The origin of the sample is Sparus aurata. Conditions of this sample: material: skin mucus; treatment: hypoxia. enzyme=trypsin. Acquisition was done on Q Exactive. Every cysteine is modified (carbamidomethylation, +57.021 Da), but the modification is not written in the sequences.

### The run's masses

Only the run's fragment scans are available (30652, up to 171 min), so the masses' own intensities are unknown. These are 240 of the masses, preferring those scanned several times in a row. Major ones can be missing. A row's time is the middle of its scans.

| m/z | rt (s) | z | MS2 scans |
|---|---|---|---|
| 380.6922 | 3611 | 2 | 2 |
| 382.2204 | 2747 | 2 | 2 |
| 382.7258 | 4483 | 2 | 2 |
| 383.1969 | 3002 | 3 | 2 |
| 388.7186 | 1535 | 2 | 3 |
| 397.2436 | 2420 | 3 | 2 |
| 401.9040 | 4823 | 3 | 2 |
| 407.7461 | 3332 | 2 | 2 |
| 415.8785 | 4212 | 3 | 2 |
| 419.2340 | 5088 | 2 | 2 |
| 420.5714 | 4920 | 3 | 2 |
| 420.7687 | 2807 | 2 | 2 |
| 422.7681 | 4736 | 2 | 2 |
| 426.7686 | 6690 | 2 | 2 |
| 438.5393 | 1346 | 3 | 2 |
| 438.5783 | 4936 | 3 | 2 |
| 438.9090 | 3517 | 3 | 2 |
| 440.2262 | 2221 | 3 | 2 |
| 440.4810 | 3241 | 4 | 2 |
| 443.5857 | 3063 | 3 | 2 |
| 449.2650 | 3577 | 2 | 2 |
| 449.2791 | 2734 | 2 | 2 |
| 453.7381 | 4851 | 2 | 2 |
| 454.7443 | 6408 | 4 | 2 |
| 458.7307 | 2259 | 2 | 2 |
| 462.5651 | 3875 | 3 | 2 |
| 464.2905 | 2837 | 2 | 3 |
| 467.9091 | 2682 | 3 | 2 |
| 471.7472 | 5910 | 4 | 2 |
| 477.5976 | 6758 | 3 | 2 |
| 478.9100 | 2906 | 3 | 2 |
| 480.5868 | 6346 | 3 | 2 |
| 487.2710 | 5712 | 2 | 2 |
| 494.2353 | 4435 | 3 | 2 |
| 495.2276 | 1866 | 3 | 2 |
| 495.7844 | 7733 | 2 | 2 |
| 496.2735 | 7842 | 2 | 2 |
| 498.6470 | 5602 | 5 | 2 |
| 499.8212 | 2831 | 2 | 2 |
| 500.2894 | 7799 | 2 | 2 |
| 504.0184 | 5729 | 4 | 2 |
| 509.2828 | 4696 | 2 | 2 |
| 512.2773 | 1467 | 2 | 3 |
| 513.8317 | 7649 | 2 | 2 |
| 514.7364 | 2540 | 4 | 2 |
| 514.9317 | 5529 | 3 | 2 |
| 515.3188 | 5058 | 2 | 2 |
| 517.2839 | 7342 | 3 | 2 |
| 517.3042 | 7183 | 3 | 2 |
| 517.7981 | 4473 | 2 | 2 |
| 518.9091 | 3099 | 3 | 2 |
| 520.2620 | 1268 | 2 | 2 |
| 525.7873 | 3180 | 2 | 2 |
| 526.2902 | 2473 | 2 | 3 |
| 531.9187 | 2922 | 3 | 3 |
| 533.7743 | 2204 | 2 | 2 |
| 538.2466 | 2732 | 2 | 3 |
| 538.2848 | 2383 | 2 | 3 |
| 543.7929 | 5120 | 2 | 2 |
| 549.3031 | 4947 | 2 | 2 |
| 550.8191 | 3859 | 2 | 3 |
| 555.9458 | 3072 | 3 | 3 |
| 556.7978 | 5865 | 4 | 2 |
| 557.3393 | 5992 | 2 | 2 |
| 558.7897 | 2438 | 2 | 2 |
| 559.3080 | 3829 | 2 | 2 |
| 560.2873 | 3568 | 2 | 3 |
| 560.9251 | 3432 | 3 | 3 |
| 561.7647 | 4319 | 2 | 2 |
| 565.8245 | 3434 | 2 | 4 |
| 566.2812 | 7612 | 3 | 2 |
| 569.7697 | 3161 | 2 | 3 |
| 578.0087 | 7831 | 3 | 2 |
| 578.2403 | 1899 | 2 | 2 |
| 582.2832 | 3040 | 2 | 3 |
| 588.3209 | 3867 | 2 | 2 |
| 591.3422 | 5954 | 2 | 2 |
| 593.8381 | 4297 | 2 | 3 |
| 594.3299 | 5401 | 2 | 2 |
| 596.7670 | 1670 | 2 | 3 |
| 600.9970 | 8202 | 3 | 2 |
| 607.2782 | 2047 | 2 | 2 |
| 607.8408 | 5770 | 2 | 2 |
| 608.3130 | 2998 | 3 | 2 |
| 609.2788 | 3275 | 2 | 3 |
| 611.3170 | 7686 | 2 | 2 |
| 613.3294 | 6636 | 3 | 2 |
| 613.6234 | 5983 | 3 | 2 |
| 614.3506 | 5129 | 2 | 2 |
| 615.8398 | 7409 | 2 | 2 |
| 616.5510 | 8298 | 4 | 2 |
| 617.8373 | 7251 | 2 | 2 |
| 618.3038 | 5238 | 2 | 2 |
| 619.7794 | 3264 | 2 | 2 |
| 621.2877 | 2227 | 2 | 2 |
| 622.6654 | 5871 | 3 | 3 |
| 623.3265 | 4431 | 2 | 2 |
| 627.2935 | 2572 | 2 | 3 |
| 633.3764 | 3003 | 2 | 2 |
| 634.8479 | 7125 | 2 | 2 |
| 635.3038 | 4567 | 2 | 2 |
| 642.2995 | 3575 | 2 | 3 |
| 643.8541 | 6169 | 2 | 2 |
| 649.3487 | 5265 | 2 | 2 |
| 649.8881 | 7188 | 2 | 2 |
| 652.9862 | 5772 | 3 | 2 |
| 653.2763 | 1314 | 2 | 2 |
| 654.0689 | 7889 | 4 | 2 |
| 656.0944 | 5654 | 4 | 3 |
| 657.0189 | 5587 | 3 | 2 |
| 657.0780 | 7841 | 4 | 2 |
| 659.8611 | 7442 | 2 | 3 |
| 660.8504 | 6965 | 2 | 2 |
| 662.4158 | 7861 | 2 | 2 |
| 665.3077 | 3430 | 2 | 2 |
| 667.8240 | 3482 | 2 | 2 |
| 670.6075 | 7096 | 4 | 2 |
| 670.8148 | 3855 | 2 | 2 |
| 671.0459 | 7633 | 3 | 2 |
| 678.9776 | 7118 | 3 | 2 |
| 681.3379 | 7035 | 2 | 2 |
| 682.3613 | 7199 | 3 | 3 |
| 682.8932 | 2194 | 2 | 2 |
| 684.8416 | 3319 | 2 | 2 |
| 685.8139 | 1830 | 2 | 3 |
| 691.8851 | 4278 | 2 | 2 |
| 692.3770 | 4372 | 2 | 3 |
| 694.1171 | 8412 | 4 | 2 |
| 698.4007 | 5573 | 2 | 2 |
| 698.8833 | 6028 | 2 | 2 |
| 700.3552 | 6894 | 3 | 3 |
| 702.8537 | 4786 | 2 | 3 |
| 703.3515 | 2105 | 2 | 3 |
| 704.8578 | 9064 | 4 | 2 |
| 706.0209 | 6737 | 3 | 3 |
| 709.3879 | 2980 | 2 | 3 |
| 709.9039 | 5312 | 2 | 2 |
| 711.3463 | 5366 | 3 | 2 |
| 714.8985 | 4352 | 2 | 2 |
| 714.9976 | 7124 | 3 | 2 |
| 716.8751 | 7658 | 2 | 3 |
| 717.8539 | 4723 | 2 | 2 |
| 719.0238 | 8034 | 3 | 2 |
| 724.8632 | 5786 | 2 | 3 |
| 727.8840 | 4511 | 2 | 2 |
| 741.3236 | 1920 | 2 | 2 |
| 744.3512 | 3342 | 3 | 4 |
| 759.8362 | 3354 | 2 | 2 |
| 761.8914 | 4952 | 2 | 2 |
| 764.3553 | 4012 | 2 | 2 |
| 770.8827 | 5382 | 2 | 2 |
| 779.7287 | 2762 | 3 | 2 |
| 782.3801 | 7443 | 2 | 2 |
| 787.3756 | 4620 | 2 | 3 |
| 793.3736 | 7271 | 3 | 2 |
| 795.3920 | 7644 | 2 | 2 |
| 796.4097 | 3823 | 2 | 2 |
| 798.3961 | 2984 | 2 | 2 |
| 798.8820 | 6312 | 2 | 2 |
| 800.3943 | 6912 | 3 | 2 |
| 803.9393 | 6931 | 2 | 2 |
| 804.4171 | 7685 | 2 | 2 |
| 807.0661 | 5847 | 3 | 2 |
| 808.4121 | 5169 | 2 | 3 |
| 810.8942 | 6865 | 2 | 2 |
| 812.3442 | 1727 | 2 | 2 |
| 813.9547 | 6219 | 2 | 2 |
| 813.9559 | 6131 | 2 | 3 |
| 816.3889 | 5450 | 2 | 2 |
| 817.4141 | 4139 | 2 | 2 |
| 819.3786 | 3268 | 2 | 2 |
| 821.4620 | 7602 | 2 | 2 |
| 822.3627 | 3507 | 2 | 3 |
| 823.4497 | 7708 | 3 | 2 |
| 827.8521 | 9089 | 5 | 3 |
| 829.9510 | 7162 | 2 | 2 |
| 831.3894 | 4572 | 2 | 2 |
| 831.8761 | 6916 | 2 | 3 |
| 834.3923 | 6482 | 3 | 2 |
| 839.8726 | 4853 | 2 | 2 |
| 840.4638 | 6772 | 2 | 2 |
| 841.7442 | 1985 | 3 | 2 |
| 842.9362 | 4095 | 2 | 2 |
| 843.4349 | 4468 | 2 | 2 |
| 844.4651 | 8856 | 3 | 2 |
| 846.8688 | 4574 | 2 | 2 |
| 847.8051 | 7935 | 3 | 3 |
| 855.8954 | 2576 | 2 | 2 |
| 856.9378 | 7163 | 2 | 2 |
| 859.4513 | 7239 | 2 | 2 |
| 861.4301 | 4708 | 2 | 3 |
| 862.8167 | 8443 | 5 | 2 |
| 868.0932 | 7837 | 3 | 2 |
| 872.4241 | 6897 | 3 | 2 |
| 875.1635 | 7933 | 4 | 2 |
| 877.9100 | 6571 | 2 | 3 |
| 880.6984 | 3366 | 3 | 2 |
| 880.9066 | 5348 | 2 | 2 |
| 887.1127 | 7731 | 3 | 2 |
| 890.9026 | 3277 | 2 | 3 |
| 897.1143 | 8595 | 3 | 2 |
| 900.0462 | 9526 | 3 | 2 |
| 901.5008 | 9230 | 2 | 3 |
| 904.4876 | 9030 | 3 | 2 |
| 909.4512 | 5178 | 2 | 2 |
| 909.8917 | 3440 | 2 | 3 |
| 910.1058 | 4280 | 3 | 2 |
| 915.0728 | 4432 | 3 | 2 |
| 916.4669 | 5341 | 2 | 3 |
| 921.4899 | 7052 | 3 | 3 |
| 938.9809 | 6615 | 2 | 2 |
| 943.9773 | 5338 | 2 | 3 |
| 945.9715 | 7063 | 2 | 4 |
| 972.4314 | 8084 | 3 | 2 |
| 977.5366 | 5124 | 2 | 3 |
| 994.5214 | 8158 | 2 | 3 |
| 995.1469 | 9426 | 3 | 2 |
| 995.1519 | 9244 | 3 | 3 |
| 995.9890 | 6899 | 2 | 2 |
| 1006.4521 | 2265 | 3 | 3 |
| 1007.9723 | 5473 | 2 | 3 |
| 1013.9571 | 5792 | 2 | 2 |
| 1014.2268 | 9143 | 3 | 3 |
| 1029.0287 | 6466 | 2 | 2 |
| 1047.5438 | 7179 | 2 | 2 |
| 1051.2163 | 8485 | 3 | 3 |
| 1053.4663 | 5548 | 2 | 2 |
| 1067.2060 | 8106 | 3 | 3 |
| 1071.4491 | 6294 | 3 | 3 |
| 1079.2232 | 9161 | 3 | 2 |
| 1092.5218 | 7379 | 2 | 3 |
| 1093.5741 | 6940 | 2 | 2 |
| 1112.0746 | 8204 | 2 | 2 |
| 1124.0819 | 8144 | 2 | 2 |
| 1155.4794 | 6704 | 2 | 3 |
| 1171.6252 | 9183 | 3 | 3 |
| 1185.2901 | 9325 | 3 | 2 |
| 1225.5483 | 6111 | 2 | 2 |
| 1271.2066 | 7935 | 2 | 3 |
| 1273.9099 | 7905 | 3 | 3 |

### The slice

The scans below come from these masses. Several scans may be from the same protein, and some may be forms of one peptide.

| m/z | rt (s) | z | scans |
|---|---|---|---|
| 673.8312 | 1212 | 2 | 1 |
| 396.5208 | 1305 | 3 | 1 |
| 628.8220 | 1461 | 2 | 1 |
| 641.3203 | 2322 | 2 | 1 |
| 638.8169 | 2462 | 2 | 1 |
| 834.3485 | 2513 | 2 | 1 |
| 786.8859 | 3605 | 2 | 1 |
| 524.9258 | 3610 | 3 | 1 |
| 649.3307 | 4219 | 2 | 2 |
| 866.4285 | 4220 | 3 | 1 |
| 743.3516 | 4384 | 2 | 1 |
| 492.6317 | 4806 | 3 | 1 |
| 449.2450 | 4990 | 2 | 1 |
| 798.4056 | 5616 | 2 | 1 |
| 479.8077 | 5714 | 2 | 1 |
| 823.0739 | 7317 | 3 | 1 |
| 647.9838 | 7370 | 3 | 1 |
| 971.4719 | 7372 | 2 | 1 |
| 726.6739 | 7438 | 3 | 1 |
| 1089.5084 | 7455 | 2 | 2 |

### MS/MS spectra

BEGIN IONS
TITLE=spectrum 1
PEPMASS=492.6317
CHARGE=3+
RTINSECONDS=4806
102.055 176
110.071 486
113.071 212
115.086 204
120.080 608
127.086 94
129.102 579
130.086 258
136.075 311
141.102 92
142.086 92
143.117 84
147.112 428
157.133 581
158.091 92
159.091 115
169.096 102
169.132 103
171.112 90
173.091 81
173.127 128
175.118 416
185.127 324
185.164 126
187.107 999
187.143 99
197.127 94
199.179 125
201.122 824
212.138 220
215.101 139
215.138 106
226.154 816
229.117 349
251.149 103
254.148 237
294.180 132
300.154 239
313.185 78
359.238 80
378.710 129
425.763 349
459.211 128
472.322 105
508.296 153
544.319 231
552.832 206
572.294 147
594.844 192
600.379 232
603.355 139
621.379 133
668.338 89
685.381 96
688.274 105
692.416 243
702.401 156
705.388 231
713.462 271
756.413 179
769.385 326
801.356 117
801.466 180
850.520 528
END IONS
Peak labels: no assignments
Candidates, best first: unknown

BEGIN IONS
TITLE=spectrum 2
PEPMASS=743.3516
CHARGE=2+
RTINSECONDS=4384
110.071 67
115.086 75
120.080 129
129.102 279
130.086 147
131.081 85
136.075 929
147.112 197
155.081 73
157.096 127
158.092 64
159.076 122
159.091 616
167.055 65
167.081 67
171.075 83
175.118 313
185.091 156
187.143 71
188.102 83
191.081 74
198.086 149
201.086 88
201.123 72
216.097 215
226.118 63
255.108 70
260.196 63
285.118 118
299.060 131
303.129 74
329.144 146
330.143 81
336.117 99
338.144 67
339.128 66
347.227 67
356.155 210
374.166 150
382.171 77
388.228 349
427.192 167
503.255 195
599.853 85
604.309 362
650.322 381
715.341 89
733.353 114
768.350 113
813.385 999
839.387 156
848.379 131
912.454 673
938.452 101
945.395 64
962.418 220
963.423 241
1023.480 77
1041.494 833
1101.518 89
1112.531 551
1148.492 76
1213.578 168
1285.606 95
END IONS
Peak labels: y_1+ 175.12; y_3+ 388.23; y_4+ 503.26; y_5+ 650.32; y_6+ 813.39; y_7+ 912.45; y_8+ 1041.49; y_9+ 1112.53; y_10+ 1213.58; b_2+ 159.08; b_4+ 374.17; y_1-NH3+ 158.09; y_8-H2O+ 1023.48; b_3-H2O+ 255.11; b_4-H2O+ 356.16; b_5-H2O+ 427.19; a_2+ 131.08; internal NT-CO 188.10; internal NT-H2O 198.09; internal AE 201.09; internal NT 216.10; internal SNT-H2O 285.12; internal SNT 303.13; internal DNV 329.14; imm. F 120.08; imm. Y 136.08
Candidates, best first: {"ASNTAEVYFDNVR": "very high"}
Source protein: Very long-chain specific acyl-CoA dehydrogenase, mitochondrial (ACADVL, A0A671WET0)
Probable co-eluting peptide: GDYWNDEPCSLK [z=2] - y_1+ 147.11; y_2+ 260.20; b_3+ 336.12; y_3+ 347.23; y_5+ 604.31; y_6+ 733.35; y_7+ 848.38; y_8+ 962.42; y_9+ 1148.49

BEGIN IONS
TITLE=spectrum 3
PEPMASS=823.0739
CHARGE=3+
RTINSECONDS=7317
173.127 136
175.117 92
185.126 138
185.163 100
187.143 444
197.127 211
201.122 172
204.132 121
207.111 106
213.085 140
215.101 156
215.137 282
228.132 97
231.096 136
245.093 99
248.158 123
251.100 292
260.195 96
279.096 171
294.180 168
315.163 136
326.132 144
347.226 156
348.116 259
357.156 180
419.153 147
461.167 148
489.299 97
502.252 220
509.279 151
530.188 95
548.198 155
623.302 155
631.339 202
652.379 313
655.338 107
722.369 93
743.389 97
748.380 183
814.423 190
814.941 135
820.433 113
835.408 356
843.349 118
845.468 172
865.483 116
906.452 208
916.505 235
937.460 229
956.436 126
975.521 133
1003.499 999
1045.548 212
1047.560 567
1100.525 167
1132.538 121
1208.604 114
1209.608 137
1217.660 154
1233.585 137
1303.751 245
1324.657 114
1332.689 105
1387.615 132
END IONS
Peak labels: y_2+ 260.20; y_3+ 347.23; y_5+ 489.30; y_8+ 748.38; y_9+ 835.41; y_10+ 906.45; y_11+ 1003.50; y_11++ 502.25; y_12+ 1132.54; y_13+ 1233.59; b_2+ 185.13; b_8+ 743.39; b_9+ 814.42; y_4-NH3++ 201.12
Candidates, best first: {"LASGETLAAFCLTEPASGSDAASIK": "very high"}
Source protein: Very long-chain specific acyl-CoA dehydrogenase, mitochondrial (ACADVL, A0A671WET0)

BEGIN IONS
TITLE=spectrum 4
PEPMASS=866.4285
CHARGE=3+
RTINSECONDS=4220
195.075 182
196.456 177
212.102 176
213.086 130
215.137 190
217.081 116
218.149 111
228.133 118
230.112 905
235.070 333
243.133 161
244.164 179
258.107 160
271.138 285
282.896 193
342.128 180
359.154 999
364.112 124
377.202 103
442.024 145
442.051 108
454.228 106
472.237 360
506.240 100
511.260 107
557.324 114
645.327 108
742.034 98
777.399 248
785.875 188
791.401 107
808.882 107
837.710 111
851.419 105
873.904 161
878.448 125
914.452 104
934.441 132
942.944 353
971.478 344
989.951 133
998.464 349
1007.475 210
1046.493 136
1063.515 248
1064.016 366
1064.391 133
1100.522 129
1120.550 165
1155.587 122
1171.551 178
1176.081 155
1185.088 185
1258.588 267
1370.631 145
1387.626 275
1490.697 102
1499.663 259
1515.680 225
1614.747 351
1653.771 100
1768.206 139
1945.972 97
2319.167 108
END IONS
Peak labels: y_3+ 377.20; y_4+ 506.24; y_7+ 777.40; y_8+ 914.45; y_9+ 971.48; y_10+ 1100.52; y_11+ 1171.55; y_12+ 1258.59; y_13+ 1387.63; y_14+ 1515.68; y_15+ 1614.75; y_18++ 942.94; y_20++ 1063.52; b_2+ 230.11; b_3+ 359.15; b_4+ 472.24; y_19-NH3++ 998.46; b_2-H2O+ 212.10; b_2-NH3+ 213.09; b_3-NH3+ 342.13; b_4-H2O+ 454.23; internal TI 215.14; internal ES 217.08; internal VQ 228.13; internal EI 243.13; internal QE 258.11; internal GNV 271.14; y_20++ iso1 1064.02
Candidates, best first: {"TQEILQGNVVQESAEGHGTIETEK": "very high"}
Source protein: Keratin 222 (KRT222, A0A671TPN9) (or a close relative)

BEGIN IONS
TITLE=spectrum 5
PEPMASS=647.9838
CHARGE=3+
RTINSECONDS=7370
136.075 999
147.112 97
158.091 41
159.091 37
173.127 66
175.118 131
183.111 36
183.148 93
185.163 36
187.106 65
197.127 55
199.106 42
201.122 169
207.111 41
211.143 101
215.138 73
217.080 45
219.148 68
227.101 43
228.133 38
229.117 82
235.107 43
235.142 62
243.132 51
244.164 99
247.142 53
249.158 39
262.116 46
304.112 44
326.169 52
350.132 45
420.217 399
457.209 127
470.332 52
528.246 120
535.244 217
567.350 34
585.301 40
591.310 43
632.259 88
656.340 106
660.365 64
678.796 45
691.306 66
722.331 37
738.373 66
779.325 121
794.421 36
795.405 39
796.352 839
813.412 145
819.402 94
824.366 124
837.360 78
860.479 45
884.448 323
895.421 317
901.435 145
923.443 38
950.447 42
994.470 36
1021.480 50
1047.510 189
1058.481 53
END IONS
Peak labels: y_1+ 175.12; y_4+ 420.22; y_5+ 535.24; y_7+ 796.35; y_8+ 895.42; y_9+ 1058.48; b_2+ 229.12; b_5+ 567.35; b_7+ 813.41; b_8+ 884.45; b_9+ 1047.51; y_1-NH3+ 158.09; y_6-NH3+ 632.26; y_7-NH3+ 779.33; b_7-H2O+ 795.41; a_2+ 201.12; internal PL-CO 183.15; internal AY-CO 207.11; internal PL 211.14; internal VF-CO 219.15; internal AY 235.11; internal VF 247.14; internal FN 262.12; internal DAY 350.13; internal PLMD 457.21; internal PLMDA 528.25; internal PLMDAY 691.31; imm. Y 136.08
Candidates, best first: {"DLKPLMDAYVFNDGSTR": "very high"}
Source protein: Tumor susceptibility 101a (tsg101a, A0A671Y0A4)

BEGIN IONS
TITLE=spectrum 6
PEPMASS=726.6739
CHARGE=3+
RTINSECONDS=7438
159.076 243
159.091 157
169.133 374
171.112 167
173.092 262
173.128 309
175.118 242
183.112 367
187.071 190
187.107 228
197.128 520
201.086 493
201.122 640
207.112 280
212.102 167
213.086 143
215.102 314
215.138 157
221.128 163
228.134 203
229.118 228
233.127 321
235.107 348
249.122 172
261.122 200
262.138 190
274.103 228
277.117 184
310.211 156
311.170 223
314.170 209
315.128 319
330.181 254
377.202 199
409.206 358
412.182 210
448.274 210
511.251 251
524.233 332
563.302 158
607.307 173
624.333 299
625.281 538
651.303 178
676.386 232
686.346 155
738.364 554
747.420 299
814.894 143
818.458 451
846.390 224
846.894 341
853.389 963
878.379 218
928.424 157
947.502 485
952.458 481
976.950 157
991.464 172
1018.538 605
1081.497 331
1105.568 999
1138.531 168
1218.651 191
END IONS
Peak labels: y_2+ 262.14; y_3+ 409.21; y_4+ 524.23; y_5+ 625.28; y_6+ 738.36; y_7+ 853.39; y_8+ 952.46; y_9+ 1081.50; b_2+ 201.09; b_3+ 315.13; b_4+ 412.18; b_5+ 511.25; b_6+ 624.33; b_6-NH3+ 607.31; a_2+ 173.09; internal SAD 274.10; internal PVI 310.21; internal NPV 311.17
Candidates, best first: {"AENPVISADAEEVDLTDFDK": "very high"}
Source protein: DnaJ homolog subfamily A member 2 (DNAJA2, A0A671VM37)

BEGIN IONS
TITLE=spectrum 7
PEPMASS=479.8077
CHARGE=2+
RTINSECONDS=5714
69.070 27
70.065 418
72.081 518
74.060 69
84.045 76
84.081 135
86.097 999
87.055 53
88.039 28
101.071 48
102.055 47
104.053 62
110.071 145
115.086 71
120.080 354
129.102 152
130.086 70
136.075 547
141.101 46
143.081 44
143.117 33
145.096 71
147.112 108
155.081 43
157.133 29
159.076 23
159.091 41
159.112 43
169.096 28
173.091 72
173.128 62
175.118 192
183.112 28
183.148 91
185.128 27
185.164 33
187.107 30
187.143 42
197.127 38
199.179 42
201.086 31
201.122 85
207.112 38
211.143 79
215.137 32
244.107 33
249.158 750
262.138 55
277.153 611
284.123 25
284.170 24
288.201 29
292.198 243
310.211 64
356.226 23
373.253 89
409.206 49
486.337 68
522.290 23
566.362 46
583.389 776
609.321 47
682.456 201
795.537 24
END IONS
Peak labels: y_1+ 175.12; y_3+ 373.25; y_4+ 486.34; y_5+ 583.39; y_5++ 292.20; y_6+ 682.46; y_7+ 795.54; b_2+ 277.15; y_3-NH3+ 356.23; y_5-NH3+ 566.36; a_2+ 249.16; internal PI-CO 183.15; internal VP 197.13; internal PI 211.14; internal LVP 310.21; imm. P 70.07; imm. V 72.08; imm. L/I 86.10; imm. Y 136.08
Candidates, best first: {"YLVPIVVR": "very high"}
Source protein: Uncharacterized protein (ppp4r1l, A0A671U3J2)

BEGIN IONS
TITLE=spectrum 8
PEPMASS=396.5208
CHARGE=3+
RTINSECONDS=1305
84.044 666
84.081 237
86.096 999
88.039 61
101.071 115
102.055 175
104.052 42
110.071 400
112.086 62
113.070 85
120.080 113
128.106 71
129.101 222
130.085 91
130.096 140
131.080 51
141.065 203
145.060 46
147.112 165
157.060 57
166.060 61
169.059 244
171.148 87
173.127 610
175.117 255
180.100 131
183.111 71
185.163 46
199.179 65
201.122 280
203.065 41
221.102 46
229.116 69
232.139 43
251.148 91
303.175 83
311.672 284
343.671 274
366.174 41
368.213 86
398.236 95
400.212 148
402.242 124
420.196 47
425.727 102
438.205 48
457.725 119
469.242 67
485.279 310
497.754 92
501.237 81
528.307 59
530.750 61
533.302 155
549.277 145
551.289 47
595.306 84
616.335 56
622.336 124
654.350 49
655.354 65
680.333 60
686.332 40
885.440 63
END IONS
Peak labels: y_1+ 175.12; y_2+ 303.18; y_3+ 402.24; y_4+ 549.28; y_5+ 686.33; y_5++ 343.67; y_6++ 400.21; y_7++ 457.73; y_8++ 501.24; y_4-CH4SO+ 485.28; y_5-CH4SO+ 622.34; y_5-CH4SO++ 311.67; y_6-CH4SO++ 368.21; y_7-CH4SO++ 425.73; y_8-CH4SO++ 469.24; b_2-H2O+ 169.06; a_1+ 102.06; internal DLH 366.17; imm. E-H2O 84.04; imm. L/I 86.10; imm. D 88.04; imm. Q 101.07; imm. M 104.05; imm. H 110.07; imm. R-NH3 112.09
Candidates, best first: {"EGSDLHM(+15.99)VQR": "very high"}
Source protein: DnaJ homolog subfamily A member 2 (DNAJA2, A0A671VM37)

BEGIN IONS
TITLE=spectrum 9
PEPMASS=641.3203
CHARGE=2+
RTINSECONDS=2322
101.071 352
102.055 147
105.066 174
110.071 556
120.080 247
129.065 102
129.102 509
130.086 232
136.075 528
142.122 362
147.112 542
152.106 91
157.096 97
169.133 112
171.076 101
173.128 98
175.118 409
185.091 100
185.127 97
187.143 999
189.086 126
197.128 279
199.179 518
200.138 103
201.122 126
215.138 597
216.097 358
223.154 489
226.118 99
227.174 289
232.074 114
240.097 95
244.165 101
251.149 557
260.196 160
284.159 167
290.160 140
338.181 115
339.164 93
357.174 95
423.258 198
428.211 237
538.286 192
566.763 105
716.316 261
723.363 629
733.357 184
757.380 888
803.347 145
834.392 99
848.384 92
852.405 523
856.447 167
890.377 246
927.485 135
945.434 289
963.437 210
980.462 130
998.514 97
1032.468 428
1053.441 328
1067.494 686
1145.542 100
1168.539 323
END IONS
Peak labels: y_1+ 147.11; y_2+ 260.20; y_3+ 423.26; y_4+ 538.29; y_6+ 723.36; y_7+ 852.41; y_8+ 980.46; y_9+ 1067.49; y_10+ 1168.54; b_2+ 215.14; y_1-H2O+ 129.10; y_1-NH3+ 130.09; y_7-H2O+ 834.39; y_8-NH3+ 963.44; b_2-H2O+ 197.13; b_3-H2O+ 284.16; a_2+ 187.14; imm. Q 101.07; imm. E 102.06; imm. Y 136.08
Candidates, best first: {"ITSQEGQDYLK": "very high"}
Source protein: RNA-splicing ligase RtcB homolog (RTCB, A0A671WMT3)

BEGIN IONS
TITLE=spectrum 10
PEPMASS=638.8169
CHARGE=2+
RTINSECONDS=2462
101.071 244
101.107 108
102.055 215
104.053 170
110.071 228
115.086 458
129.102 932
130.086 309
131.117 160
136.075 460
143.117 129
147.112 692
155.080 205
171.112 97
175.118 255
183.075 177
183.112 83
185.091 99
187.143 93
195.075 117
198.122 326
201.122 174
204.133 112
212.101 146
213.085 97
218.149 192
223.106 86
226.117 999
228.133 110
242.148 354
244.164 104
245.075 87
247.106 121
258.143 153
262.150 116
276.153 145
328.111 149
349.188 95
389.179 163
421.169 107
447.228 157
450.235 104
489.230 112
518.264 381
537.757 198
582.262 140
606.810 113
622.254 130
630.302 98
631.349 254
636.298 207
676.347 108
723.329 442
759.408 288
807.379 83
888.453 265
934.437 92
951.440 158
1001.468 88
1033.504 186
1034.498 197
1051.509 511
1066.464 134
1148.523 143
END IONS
Peak labels: y_1+ 147.11; y_2+ 276.15; y_6+ 676.35; y_9+ 1033.50; y_10+ 1148.52; b_9+ 1001.47; y_1-H2O+ 129.10; y_1-NH3+ 130.09; y_2-H2O+ 258.14; b_2-H2O+ 226.12; a_1+ 101.11; prec-NH3++ 630.30; imm. E 102.06; y_9+ iso1 1034.50
Candidates, best first: {"KDDELSEALEK": "very high"}
Source protein: Tumor susceptibility 101a (tsg101a, A0A671Y0A4)

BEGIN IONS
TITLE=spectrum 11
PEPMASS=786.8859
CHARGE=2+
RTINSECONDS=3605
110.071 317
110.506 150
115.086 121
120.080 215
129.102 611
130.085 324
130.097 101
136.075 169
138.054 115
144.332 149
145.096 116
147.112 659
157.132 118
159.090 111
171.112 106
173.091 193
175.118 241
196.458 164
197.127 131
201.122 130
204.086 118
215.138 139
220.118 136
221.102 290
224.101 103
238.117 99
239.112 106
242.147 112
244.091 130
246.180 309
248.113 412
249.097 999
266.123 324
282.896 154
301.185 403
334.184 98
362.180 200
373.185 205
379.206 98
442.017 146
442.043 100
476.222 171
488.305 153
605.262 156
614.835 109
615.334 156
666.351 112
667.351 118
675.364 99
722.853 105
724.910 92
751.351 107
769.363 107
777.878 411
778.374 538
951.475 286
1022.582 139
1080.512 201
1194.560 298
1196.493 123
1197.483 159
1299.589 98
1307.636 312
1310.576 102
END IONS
Peak labels: y_1+ 147.11; y_2+ 246.18; y_4+ 488.31; y_8+ 951.48; y_9+ 1080.51; y_10+ 1194.56; y_11+ 1307.64; y_12++ 722.85; b_2+ 266.12; b_3+ 379.21; b_6+ 769.36; y_1-H2O+ 129.10; y_1-NH3+ 130.09; b_2-H2O+ 248.11; b_2-NH3+ 249.10; b_3-NH3+ 362.18; b_4-NH3+ 476.22; b_5-NH3+ 605.26; b_6-H2O+ 751.35; b_10-H2O+ 1196.49; b_10-NH3+ 1197.48; b_11-NH3+ 1310.58; prec-H2O++ 777.88; prec-NH3++ 778.37; internal NE 244.09; imm. H 110.07; imm. F 120.08
Candidates, best first: {"QHLNEFSNDELVK": "very high"}
Source protein: FinTRIM family, member 83 (ftr83, A0A671U860)

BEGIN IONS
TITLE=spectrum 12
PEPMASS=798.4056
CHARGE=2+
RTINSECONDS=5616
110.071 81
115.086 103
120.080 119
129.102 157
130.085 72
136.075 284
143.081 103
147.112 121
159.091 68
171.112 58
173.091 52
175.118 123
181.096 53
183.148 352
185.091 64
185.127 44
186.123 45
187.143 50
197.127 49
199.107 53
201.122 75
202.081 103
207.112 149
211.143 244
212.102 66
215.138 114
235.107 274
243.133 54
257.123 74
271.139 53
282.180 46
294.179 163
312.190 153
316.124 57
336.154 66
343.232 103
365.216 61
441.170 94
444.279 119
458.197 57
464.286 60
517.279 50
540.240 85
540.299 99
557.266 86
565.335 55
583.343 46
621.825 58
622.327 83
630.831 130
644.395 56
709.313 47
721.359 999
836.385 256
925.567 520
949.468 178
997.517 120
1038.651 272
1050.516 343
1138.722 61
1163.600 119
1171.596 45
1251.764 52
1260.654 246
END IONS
Peak labels: y_1+ 175.12; y_6+ 721.36; y_7+ 836.39; y_8+ 949.47; y_9+ 1050.52; y_10+ 1163.60; y_11+ 1260.65; y_11++ 630.83; b_2+ 235.11; b_3+ 336.15; y_11-H2O++ 621.83; a_2+ 207.11; internal TP-CO 171.11; internal AT 173.09; internal TP-H2O 181.10; internal PL-CO 183.15; internal LT-CO 187.14; internal LT-H2O 197.13; internal TP 199.11; internal PL 211.14; internal PN 212.10; internal LT 215.14; internal TPL-H2O 294.18; internal TPL 312.19; internal PLTLD 540.30; imm. Y 136.08; y_11-H2O++ iso1 622.33
Candidates, best first: {"YATPLTLDPNTAYR": "very high"}
Source protein: FinTRIM family, member 83 (ftr83, A0A671U860)
Probable co-eluting peptide: AANSNVLPLATVTPVK [z=2] - b_2+ 143.08; y_1+ 147.11; b_3+ 257.12; y_3+ 343.23; y_4+ 444.28; b_5+ 458.20; b_6+ 557.27; y_6+ 644.40; y_9+ 925.57; y_10+ 1038.65; y_12+ 1251.76

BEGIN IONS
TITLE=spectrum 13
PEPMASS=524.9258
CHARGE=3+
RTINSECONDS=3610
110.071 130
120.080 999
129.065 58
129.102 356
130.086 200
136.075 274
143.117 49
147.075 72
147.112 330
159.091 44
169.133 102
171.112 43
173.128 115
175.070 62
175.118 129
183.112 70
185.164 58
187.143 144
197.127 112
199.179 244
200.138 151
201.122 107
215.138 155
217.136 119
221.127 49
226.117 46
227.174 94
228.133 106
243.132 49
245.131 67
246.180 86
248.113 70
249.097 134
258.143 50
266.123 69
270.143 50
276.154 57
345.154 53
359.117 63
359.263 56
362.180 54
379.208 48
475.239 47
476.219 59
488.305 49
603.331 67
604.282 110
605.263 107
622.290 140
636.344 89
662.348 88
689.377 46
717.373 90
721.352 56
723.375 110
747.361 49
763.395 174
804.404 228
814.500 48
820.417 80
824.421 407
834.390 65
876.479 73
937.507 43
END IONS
Same neutral mass as scan 11, at another charge and at about the same time. The peaks in common include that scan's b_2+, b_3+, y_1+, y_2+ and y_4+.
Peak labels: y_1+ 147.11; y_2+ 246.18; y_3+ 359.26; y_4+ 488.31; y_5+ 603.33; y_6+ 717.37; y_7+ 804.40; b_2+ 266.12; b_3+ 379.21; b_5+ 622.29; y_1-H2O+ 129.10; y_1-NH3+ 130.09; b_2-H2O+ 248.11; b_2-NH3+ 249.10; b_3-NH3+ 362.18; b_4-H2O+ 475.24; b_4-NH3+ 476.22; b_5-H2O+ 604.28; b_5-NH3+ 605.26; internal LN-CO 200.14; internal EL-CO 215.14; internal LN 228.13; internal EL 243.13; internal NDE 359.12; imm. H 110.07; imm. F 120.08
Candidates, best first: {"QHLNEFSNDELVK": "very high"}
Source protein: FinTRIM family, member 83 (ftr83, A0A671U860)
Probable co-eluting peptide: LLTSGYLQR [z=2] - y_1+ 175.12; b_2+ 227.17; y_5+ 636.34; y_6+ 723.38; y_7+ 824.42; b_8+ 876.48; y_8+ 937.51

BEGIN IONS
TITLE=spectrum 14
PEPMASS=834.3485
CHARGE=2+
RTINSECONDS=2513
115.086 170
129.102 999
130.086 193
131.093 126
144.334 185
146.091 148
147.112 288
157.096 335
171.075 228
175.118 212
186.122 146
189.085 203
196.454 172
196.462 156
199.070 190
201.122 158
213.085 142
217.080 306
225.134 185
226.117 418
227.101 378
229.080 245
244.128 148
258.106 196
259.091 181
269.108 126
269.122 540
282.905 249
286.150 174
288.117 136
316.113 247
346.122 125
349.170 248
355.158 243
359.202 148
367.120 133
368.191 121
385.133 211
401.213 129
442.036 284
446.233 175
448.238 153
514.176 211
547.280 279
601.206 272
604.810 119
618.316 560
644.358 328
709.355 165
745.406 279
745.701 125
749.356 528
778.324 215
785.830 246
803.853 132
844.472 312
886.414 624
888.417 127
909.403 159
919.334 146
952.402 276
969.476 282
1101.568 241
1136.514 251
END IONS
Peak labels: y_1+ 175.12; y_3+ 359.20; y_4+ 446.23; y_5+ 547.28; y_6+ 618.32; y_7+ 749.36; y_8+ 886.41; y_10+ 1136.51; b_2+ 229.08; b_3+ 316.11; b_8+ 919.33; b_4-H2O+ 385.13; b_5-H2O+ 514.18; b_6-H2O+ 601.21; a_3+ 288.12
Candidates, best first: {"(+42.01)-ADSSESYHMATSPSR": "very high"}
Source protein: DNA replication licensing factor MCM2 (MCM2, A0A671WCC9)

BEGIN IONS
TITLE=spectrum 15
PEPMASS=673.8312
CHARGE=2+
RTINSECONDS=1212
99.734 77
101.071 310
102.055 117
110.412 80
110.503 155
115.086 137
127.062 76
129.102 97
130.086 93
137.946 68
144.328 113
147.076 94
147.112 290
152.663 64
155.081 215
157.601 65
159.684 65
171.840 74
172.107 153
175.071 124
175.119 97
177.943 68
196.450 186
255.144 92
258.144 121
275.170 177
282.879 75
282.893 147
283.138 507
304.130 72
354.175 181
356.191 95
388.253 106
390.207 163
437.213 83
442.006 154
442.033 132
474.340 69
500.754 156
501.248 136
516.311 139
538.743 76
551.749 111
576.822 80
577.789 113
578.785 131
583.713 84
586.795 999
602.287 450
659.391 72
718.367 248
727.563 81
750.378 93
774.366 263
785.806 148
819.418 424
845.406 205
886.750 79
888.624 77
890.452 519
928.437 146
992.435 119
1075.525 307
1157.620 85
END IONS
Peak labels: y_1+ 147.11; y_2+ 275.17; y_3+ 388.25; y_4+ 516.31; y_6+ 718.37; y_7+ 819.42; y_8+ 890.45; y_10+ 1075.53; y_11++ 586.80; b_2+ 175.07; y_1-H2O+ 129.10; y_1-NH3+ 130.09; y_2-NH3+ 258.14; y_8-NH3++ 437.21; y_9-H2O++ 500.75; y_9-NH3++ 501.25; y_11-H2O++ 577.79; a_2+ 147.08; internal PGQ 283.14; internal PGQA 354.18; imm. Q 101.07
Candidates, best first: {"SSPGQATSDQIQK": "very high"}
Source protein: Uncharacterized protein (ppp4r1l, A0A671U3J2)

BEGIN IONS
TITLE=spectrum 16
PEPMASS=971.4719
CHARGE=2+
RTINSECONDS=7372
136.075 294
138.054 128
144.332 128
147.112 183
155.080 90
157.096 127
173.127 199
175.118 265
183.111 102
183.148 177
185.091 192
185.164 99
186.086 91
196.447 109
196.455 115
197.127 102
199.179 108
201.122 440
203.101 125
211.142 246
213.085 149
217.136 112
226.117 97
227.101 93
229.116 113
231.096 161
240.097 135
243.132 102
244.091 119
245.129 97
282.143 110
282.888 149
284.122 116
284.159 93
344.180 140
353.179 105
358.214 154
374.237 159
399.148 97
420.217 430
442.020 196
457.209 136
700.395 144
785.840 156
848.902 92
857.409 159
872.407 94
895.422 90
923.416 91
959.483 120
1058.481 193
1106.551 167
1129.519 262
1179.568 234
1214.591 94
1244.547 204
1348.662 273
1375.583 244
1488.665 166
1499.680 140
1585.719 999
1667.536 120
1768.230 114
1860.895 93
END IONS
The same neutral mass as scan 5, in a different charge state and at about the same time. Recurring here: that scan's b_2+, y_1+, y_4+, y_8+ and y_9+.
Peak labels: y_1+ 175.12; y_4+ 420.22; y_8+ 895.42; y_9+ 1058.48; y_10+ 1129.52; y_11+ 1244.55; y_12+ 1375.58; y_13+ 1488.67; y_14+ 1585.72; y_15++ 857.41; b_2+ 229.12; y_15-NH3++ 848.90; a_2+ 201.12; internal PLMD 457.21; imm. Y 136.08
Candidates, best first: {"DLKPLMDAYVFNDGSTR": "very high"}
Source protein: Tumor susceptibility 101a (tsg101a, A0A671Y0A4)

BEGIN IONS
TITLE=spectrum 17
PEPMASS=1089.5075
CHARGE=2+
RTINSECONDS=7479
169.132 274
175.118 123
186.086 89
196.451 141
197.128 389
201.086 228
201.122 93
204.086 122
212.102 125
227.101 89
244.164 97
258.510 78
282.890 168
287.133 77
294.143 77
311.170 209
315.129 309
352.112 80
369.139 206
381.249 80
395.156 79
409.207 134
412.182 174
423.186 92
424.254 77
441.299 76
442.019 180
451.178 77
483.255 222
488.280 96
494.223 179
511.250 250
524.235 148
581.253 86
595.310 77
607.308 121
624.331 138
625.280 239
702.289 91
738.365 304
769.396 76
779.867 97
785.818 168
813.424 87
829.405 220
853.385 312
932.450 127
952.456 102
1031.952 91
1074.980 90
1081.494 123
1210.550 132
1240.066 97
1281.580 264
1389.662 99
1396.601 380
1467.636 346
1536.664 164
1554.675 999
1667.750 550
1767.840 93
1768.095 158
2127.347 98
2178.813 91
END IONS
The same neutral mass as scan 6, at another charge. Shared peaks include scan 6's b_6+, y_3+, y_4+, y_5+, y_6+, y_7+, y_8+ and y_9+.
Peak labels: y_3+ 409.21; y_4+ 524.24; y_5+ 625.28; y_6+ 738.37; y_7+ 853.39; y_8+ 952.46; y_9+ 1081.49; y_10+ 1210.55; y_11+ 1281.58; y_12+ 1396.60; y_13+ 1467.64; y_14+ 1554.68; y_15+ 1667.75; y_17++ 932.45; b_2+ 201.09; b_3+ 315.13; b_4+ 412.18; b_5+ 511.25; b_6+ 624.33; y_14-H2O+ 1536.66; b_4-NH3+ 395.16; b_5-NH3+ 494.22; b_6-NH3+ 607.31; a_3+ 287.13; a_5+ 483.26; internal PV-CO 169.13; internal PV 197.13; internal IS 201.12; internal NP 212.10; internal NPV 311.17; internal NPVI 424.25
Candidates, best first: {"AENPVISADAEEVDLTDFDK": "very high"}
Source protein: DnaJ homolog subfamily A member 2 (DNAJA2, A0A671VM37)

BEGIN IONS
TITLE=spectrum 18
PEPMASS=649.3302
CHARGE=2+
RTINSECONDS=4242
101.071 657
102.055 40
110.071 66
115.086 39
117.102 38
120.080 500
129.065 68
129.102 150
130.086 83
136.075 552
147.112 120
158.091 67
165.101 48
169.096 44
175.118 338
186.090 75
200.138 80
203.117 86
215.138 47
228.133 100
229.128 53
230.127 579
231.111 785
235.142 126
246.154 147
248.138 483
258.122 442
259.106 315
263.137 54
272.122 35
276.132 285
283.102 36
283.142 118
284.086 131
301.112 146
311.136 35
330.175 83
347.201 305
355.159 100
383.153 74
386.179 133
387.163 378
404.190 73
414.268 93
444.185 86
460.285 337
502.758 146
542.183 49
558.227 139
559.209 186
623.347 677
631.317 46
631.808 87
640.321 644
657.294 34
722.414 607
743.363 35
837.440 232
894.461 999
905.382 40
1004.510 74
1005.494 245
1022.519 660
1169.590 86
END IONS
Peak labels: y_1+ 175.12; y_2+ 246.15; y_3+ 347.20; y_4+ 460.29; y_5+ 623.35; y_6+ 722.41; y_7+ 837.44; y_8+ 894.46; y_9+ 1022.52; y_10+ 1169.59; b_2+ 276.13; b_3+ 404.19; y_1-NH3+ 158.09; y_2-NH3+ 229.13; y_3-NH3+ 330.18; y_9-H2O+ 1004.51; y_9-NH3+ 1005.49; y_9-H2O++ 502.76; b_2-H2O+ 258.12; b_2-NH3+ 259.11; b_3-H2O+ 386.18; b_3-NH3+ 387.16; b_4-NH3+ 444.19; b_5-H2O+ 558.23; b_5-NH3+ 559.21; b_6-H2O+ 657.29; a_1+ 101.07; a_2+ 248.14; prec-H2O++ 640.32; internal LT 215.14; internal VY-CO 235.14; internal VY 263.14; internal GDV 272.12; internal QGD 301.11; imm. F 120.08; imm. Y 136.08
Candidates, best first: {"QFQGDVYLTAR": "very high"}
Source protein: carbonyl reductase (NADPH) (CBR1, A0A671WT62)

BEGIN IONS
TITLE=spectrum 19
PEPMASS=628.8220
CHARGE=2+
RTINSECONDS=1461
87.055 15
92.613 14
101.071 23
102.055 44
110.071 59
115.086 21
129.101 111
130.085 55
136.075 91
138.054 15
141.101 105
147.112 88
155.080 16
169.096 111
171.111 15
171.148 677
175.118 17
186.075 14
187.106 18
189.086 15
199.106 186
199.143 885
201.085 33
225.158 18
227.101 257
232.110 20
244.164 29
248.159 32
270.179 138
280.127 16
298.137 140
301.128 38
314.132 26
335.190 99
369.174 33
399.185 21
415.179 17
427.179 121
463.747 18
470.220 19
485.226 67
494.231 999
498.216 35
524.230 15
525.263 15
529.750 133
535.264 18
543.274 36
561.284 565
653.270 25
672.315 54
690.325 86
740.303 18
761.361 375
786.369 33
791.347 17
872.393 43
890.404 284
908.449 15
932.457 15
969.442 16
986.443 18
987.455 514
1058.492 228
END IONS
Peak labels: y_1+ 147.11; y_2+ 248.16; y_3+ 335.19; y_5+ 561.28; y_6+ 690.33; y_7+ 761.36; y_8+ 890.40; y_9+ 987.46; y_9++ 494.23; y_10+ 1058.49; y_10++ 529.75; b_2+ 199.14; b_3+ 270.18; y_1-H2O+ 129.10; y_1-NH3+ 130.09; y_5-H2O+ 543.27; y_6-H2O+ 672.32; y_8-H2O+ 872.39; y_9-H2O+ 969.44; y_9-H2O++ 485.23; a_2+ 171.15; internal AP-CO 141.10; internal AP 169.10; internal VA 171.11; internal ST 189.09; internal PE-CO 199.11; internal EA 201.09; internal PE 227.10; internal APE-H2O 280.13; internal APE 298.14; internal PES 314.13; internal APEA 369.17; internal PEST 415.18; internal PEAE 427.18; internal PEAEP 524.23; internal PEAEPE 653.27; imm. E 102.06
Candidates, best first: {"VVAPEAEPESTK": "very high"}
Source protein: Reticulon (rtn4a, A0A671YGD4)

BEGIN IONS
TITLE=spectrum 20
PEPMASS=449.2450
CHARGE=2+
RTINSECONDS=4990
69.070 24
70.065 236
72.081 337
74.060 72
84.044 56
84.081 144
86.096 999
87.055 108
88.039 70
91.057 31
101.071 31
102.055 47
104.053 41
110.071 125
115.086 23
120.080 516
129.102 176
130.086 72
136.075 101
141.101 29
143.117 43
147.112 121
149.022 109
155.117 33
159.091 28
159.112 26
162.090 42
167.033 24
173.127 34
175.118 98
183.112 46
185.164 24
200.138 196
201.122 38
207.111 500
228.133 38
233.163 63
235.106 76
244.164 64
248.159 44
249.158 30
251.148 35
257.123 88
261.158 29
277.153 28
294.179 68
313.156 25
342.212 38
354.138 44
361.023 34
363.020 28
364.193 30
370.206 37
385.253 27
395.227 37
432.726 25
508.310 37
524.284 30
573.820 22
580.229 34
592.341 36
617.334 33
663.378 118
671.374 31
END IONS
Peak labels: y_1+ 147.11; y_2+ 294.18; y_4++ 261.16; y_5+ 592.34; y_6+ 663.38; b_2+ 235.11; y_1-H2O+ 129.10; y_1-NH3+ 130.09; y_2-NH3+ 277.15; a_2+ 207.11; internal NI-CO 200.14; internal NI 228.13; internal AAN 257.12; internal AANI 370.21; imm. K-NH3 84.08; imm. L/I 86.10; imm. N 87.06; imm. F 120.08
Candidates, best first: {"SFAANIFK": "very high"}
Source protein: Very long-chain specific acyl-CoA dehydrogenase, mitochondrial (ACADVL, A0A671WET0)

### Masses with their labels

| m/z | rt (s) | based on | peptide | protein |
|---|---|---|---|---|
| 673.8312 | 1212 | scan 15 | SSPGQATSDQIQK | ppp4r1l |
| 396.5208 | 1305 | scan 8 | EGSDLHM(+15.99)VQR | DNAJA2 |
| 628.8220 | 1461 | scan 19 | VVAPEAEPESTK | rtn4a |
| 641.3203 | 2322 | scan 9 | ITSQEGQDYLK | RTCB |
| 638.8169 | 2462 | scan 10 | KDDELSEALEK | tsg101a |
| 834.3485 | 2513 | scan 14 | (+42.01)-ADSSESYHMATSPSR | MCM2 |
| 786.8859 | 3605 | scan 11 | QHLNEFSNDELVK | ftr83 |
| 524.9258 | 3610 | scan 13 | QHLNEFSNDELVK | ftr83 |
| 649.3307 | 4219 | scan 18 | QFQGDVYLTAR | CBR1 |
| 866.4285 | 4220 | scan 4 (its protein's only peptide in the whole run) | TQEILQGNVVQESAEGHGTIETEK | KRT222 (or a close relative) (rests on one peptide) |
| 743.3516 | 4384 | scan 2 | ASNTAEVYFDNVR | ACADVL |
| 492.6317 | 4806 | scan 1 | unlabelled | - |
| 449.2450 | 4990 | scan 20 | SFAANIFK | ACADVL |
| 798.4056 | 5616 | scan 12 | YATPLTLDPNTAYR | ftr83 |
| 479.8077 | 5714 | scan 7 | YLVPIVVR | ppp4r1l |
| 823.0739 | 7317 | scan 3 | LASGETLAAFCLTEPASGSDAASIK | ACADVL |
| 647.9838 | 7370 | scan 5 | DLKPLMDAYVFNDGSTR | tsg101a |
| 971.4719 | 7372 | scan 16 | DLKPLMDAYVFNDGSTR | tsg101a |
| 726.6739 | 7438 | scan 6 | AENPVISADAEEVDLTDFDK | DNAJA2 |
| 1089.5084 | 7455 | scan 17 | AENPVISADAEEVDLTDFDK | DNAJA2 |

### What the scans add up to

- Scans 2, 3 and 20: 3 peptides of Very long-chain specific acyl-CoA dehydrogenase, mitochondrial (ACADVL, A0A671WET0). These scans cover residues 76-83, 209-233 and 308-320 of its 659 residues.
- Scans 5, 10 and 16: 2 peptides of Tumor susceptibility 101a (tsg101a, A0A671Y0A4). These scans cover residues 35-51 and 294-304 of its 390 residues.
- Scans 6, 8 and 17: 2 peptides of DnaJ homolog subfamily A member 2 (DNAJA2, A0A671VM37). These scans cover residues 281-290 and 377-396 of its 429 residues.
- Scans 7 and 15: 2 peptides of Uncharacterized protein (ppp4r1l, A0A671U3J2). These scans cover residues 146-153 and 508-520 of its 1014 residues.
- Scans 11, 12 and 13: 2 peptides of FinTRIM family, member 83 (ftr83, A0A671U860). These scans cover residues 361-373 and 420-433 of its 594 residues.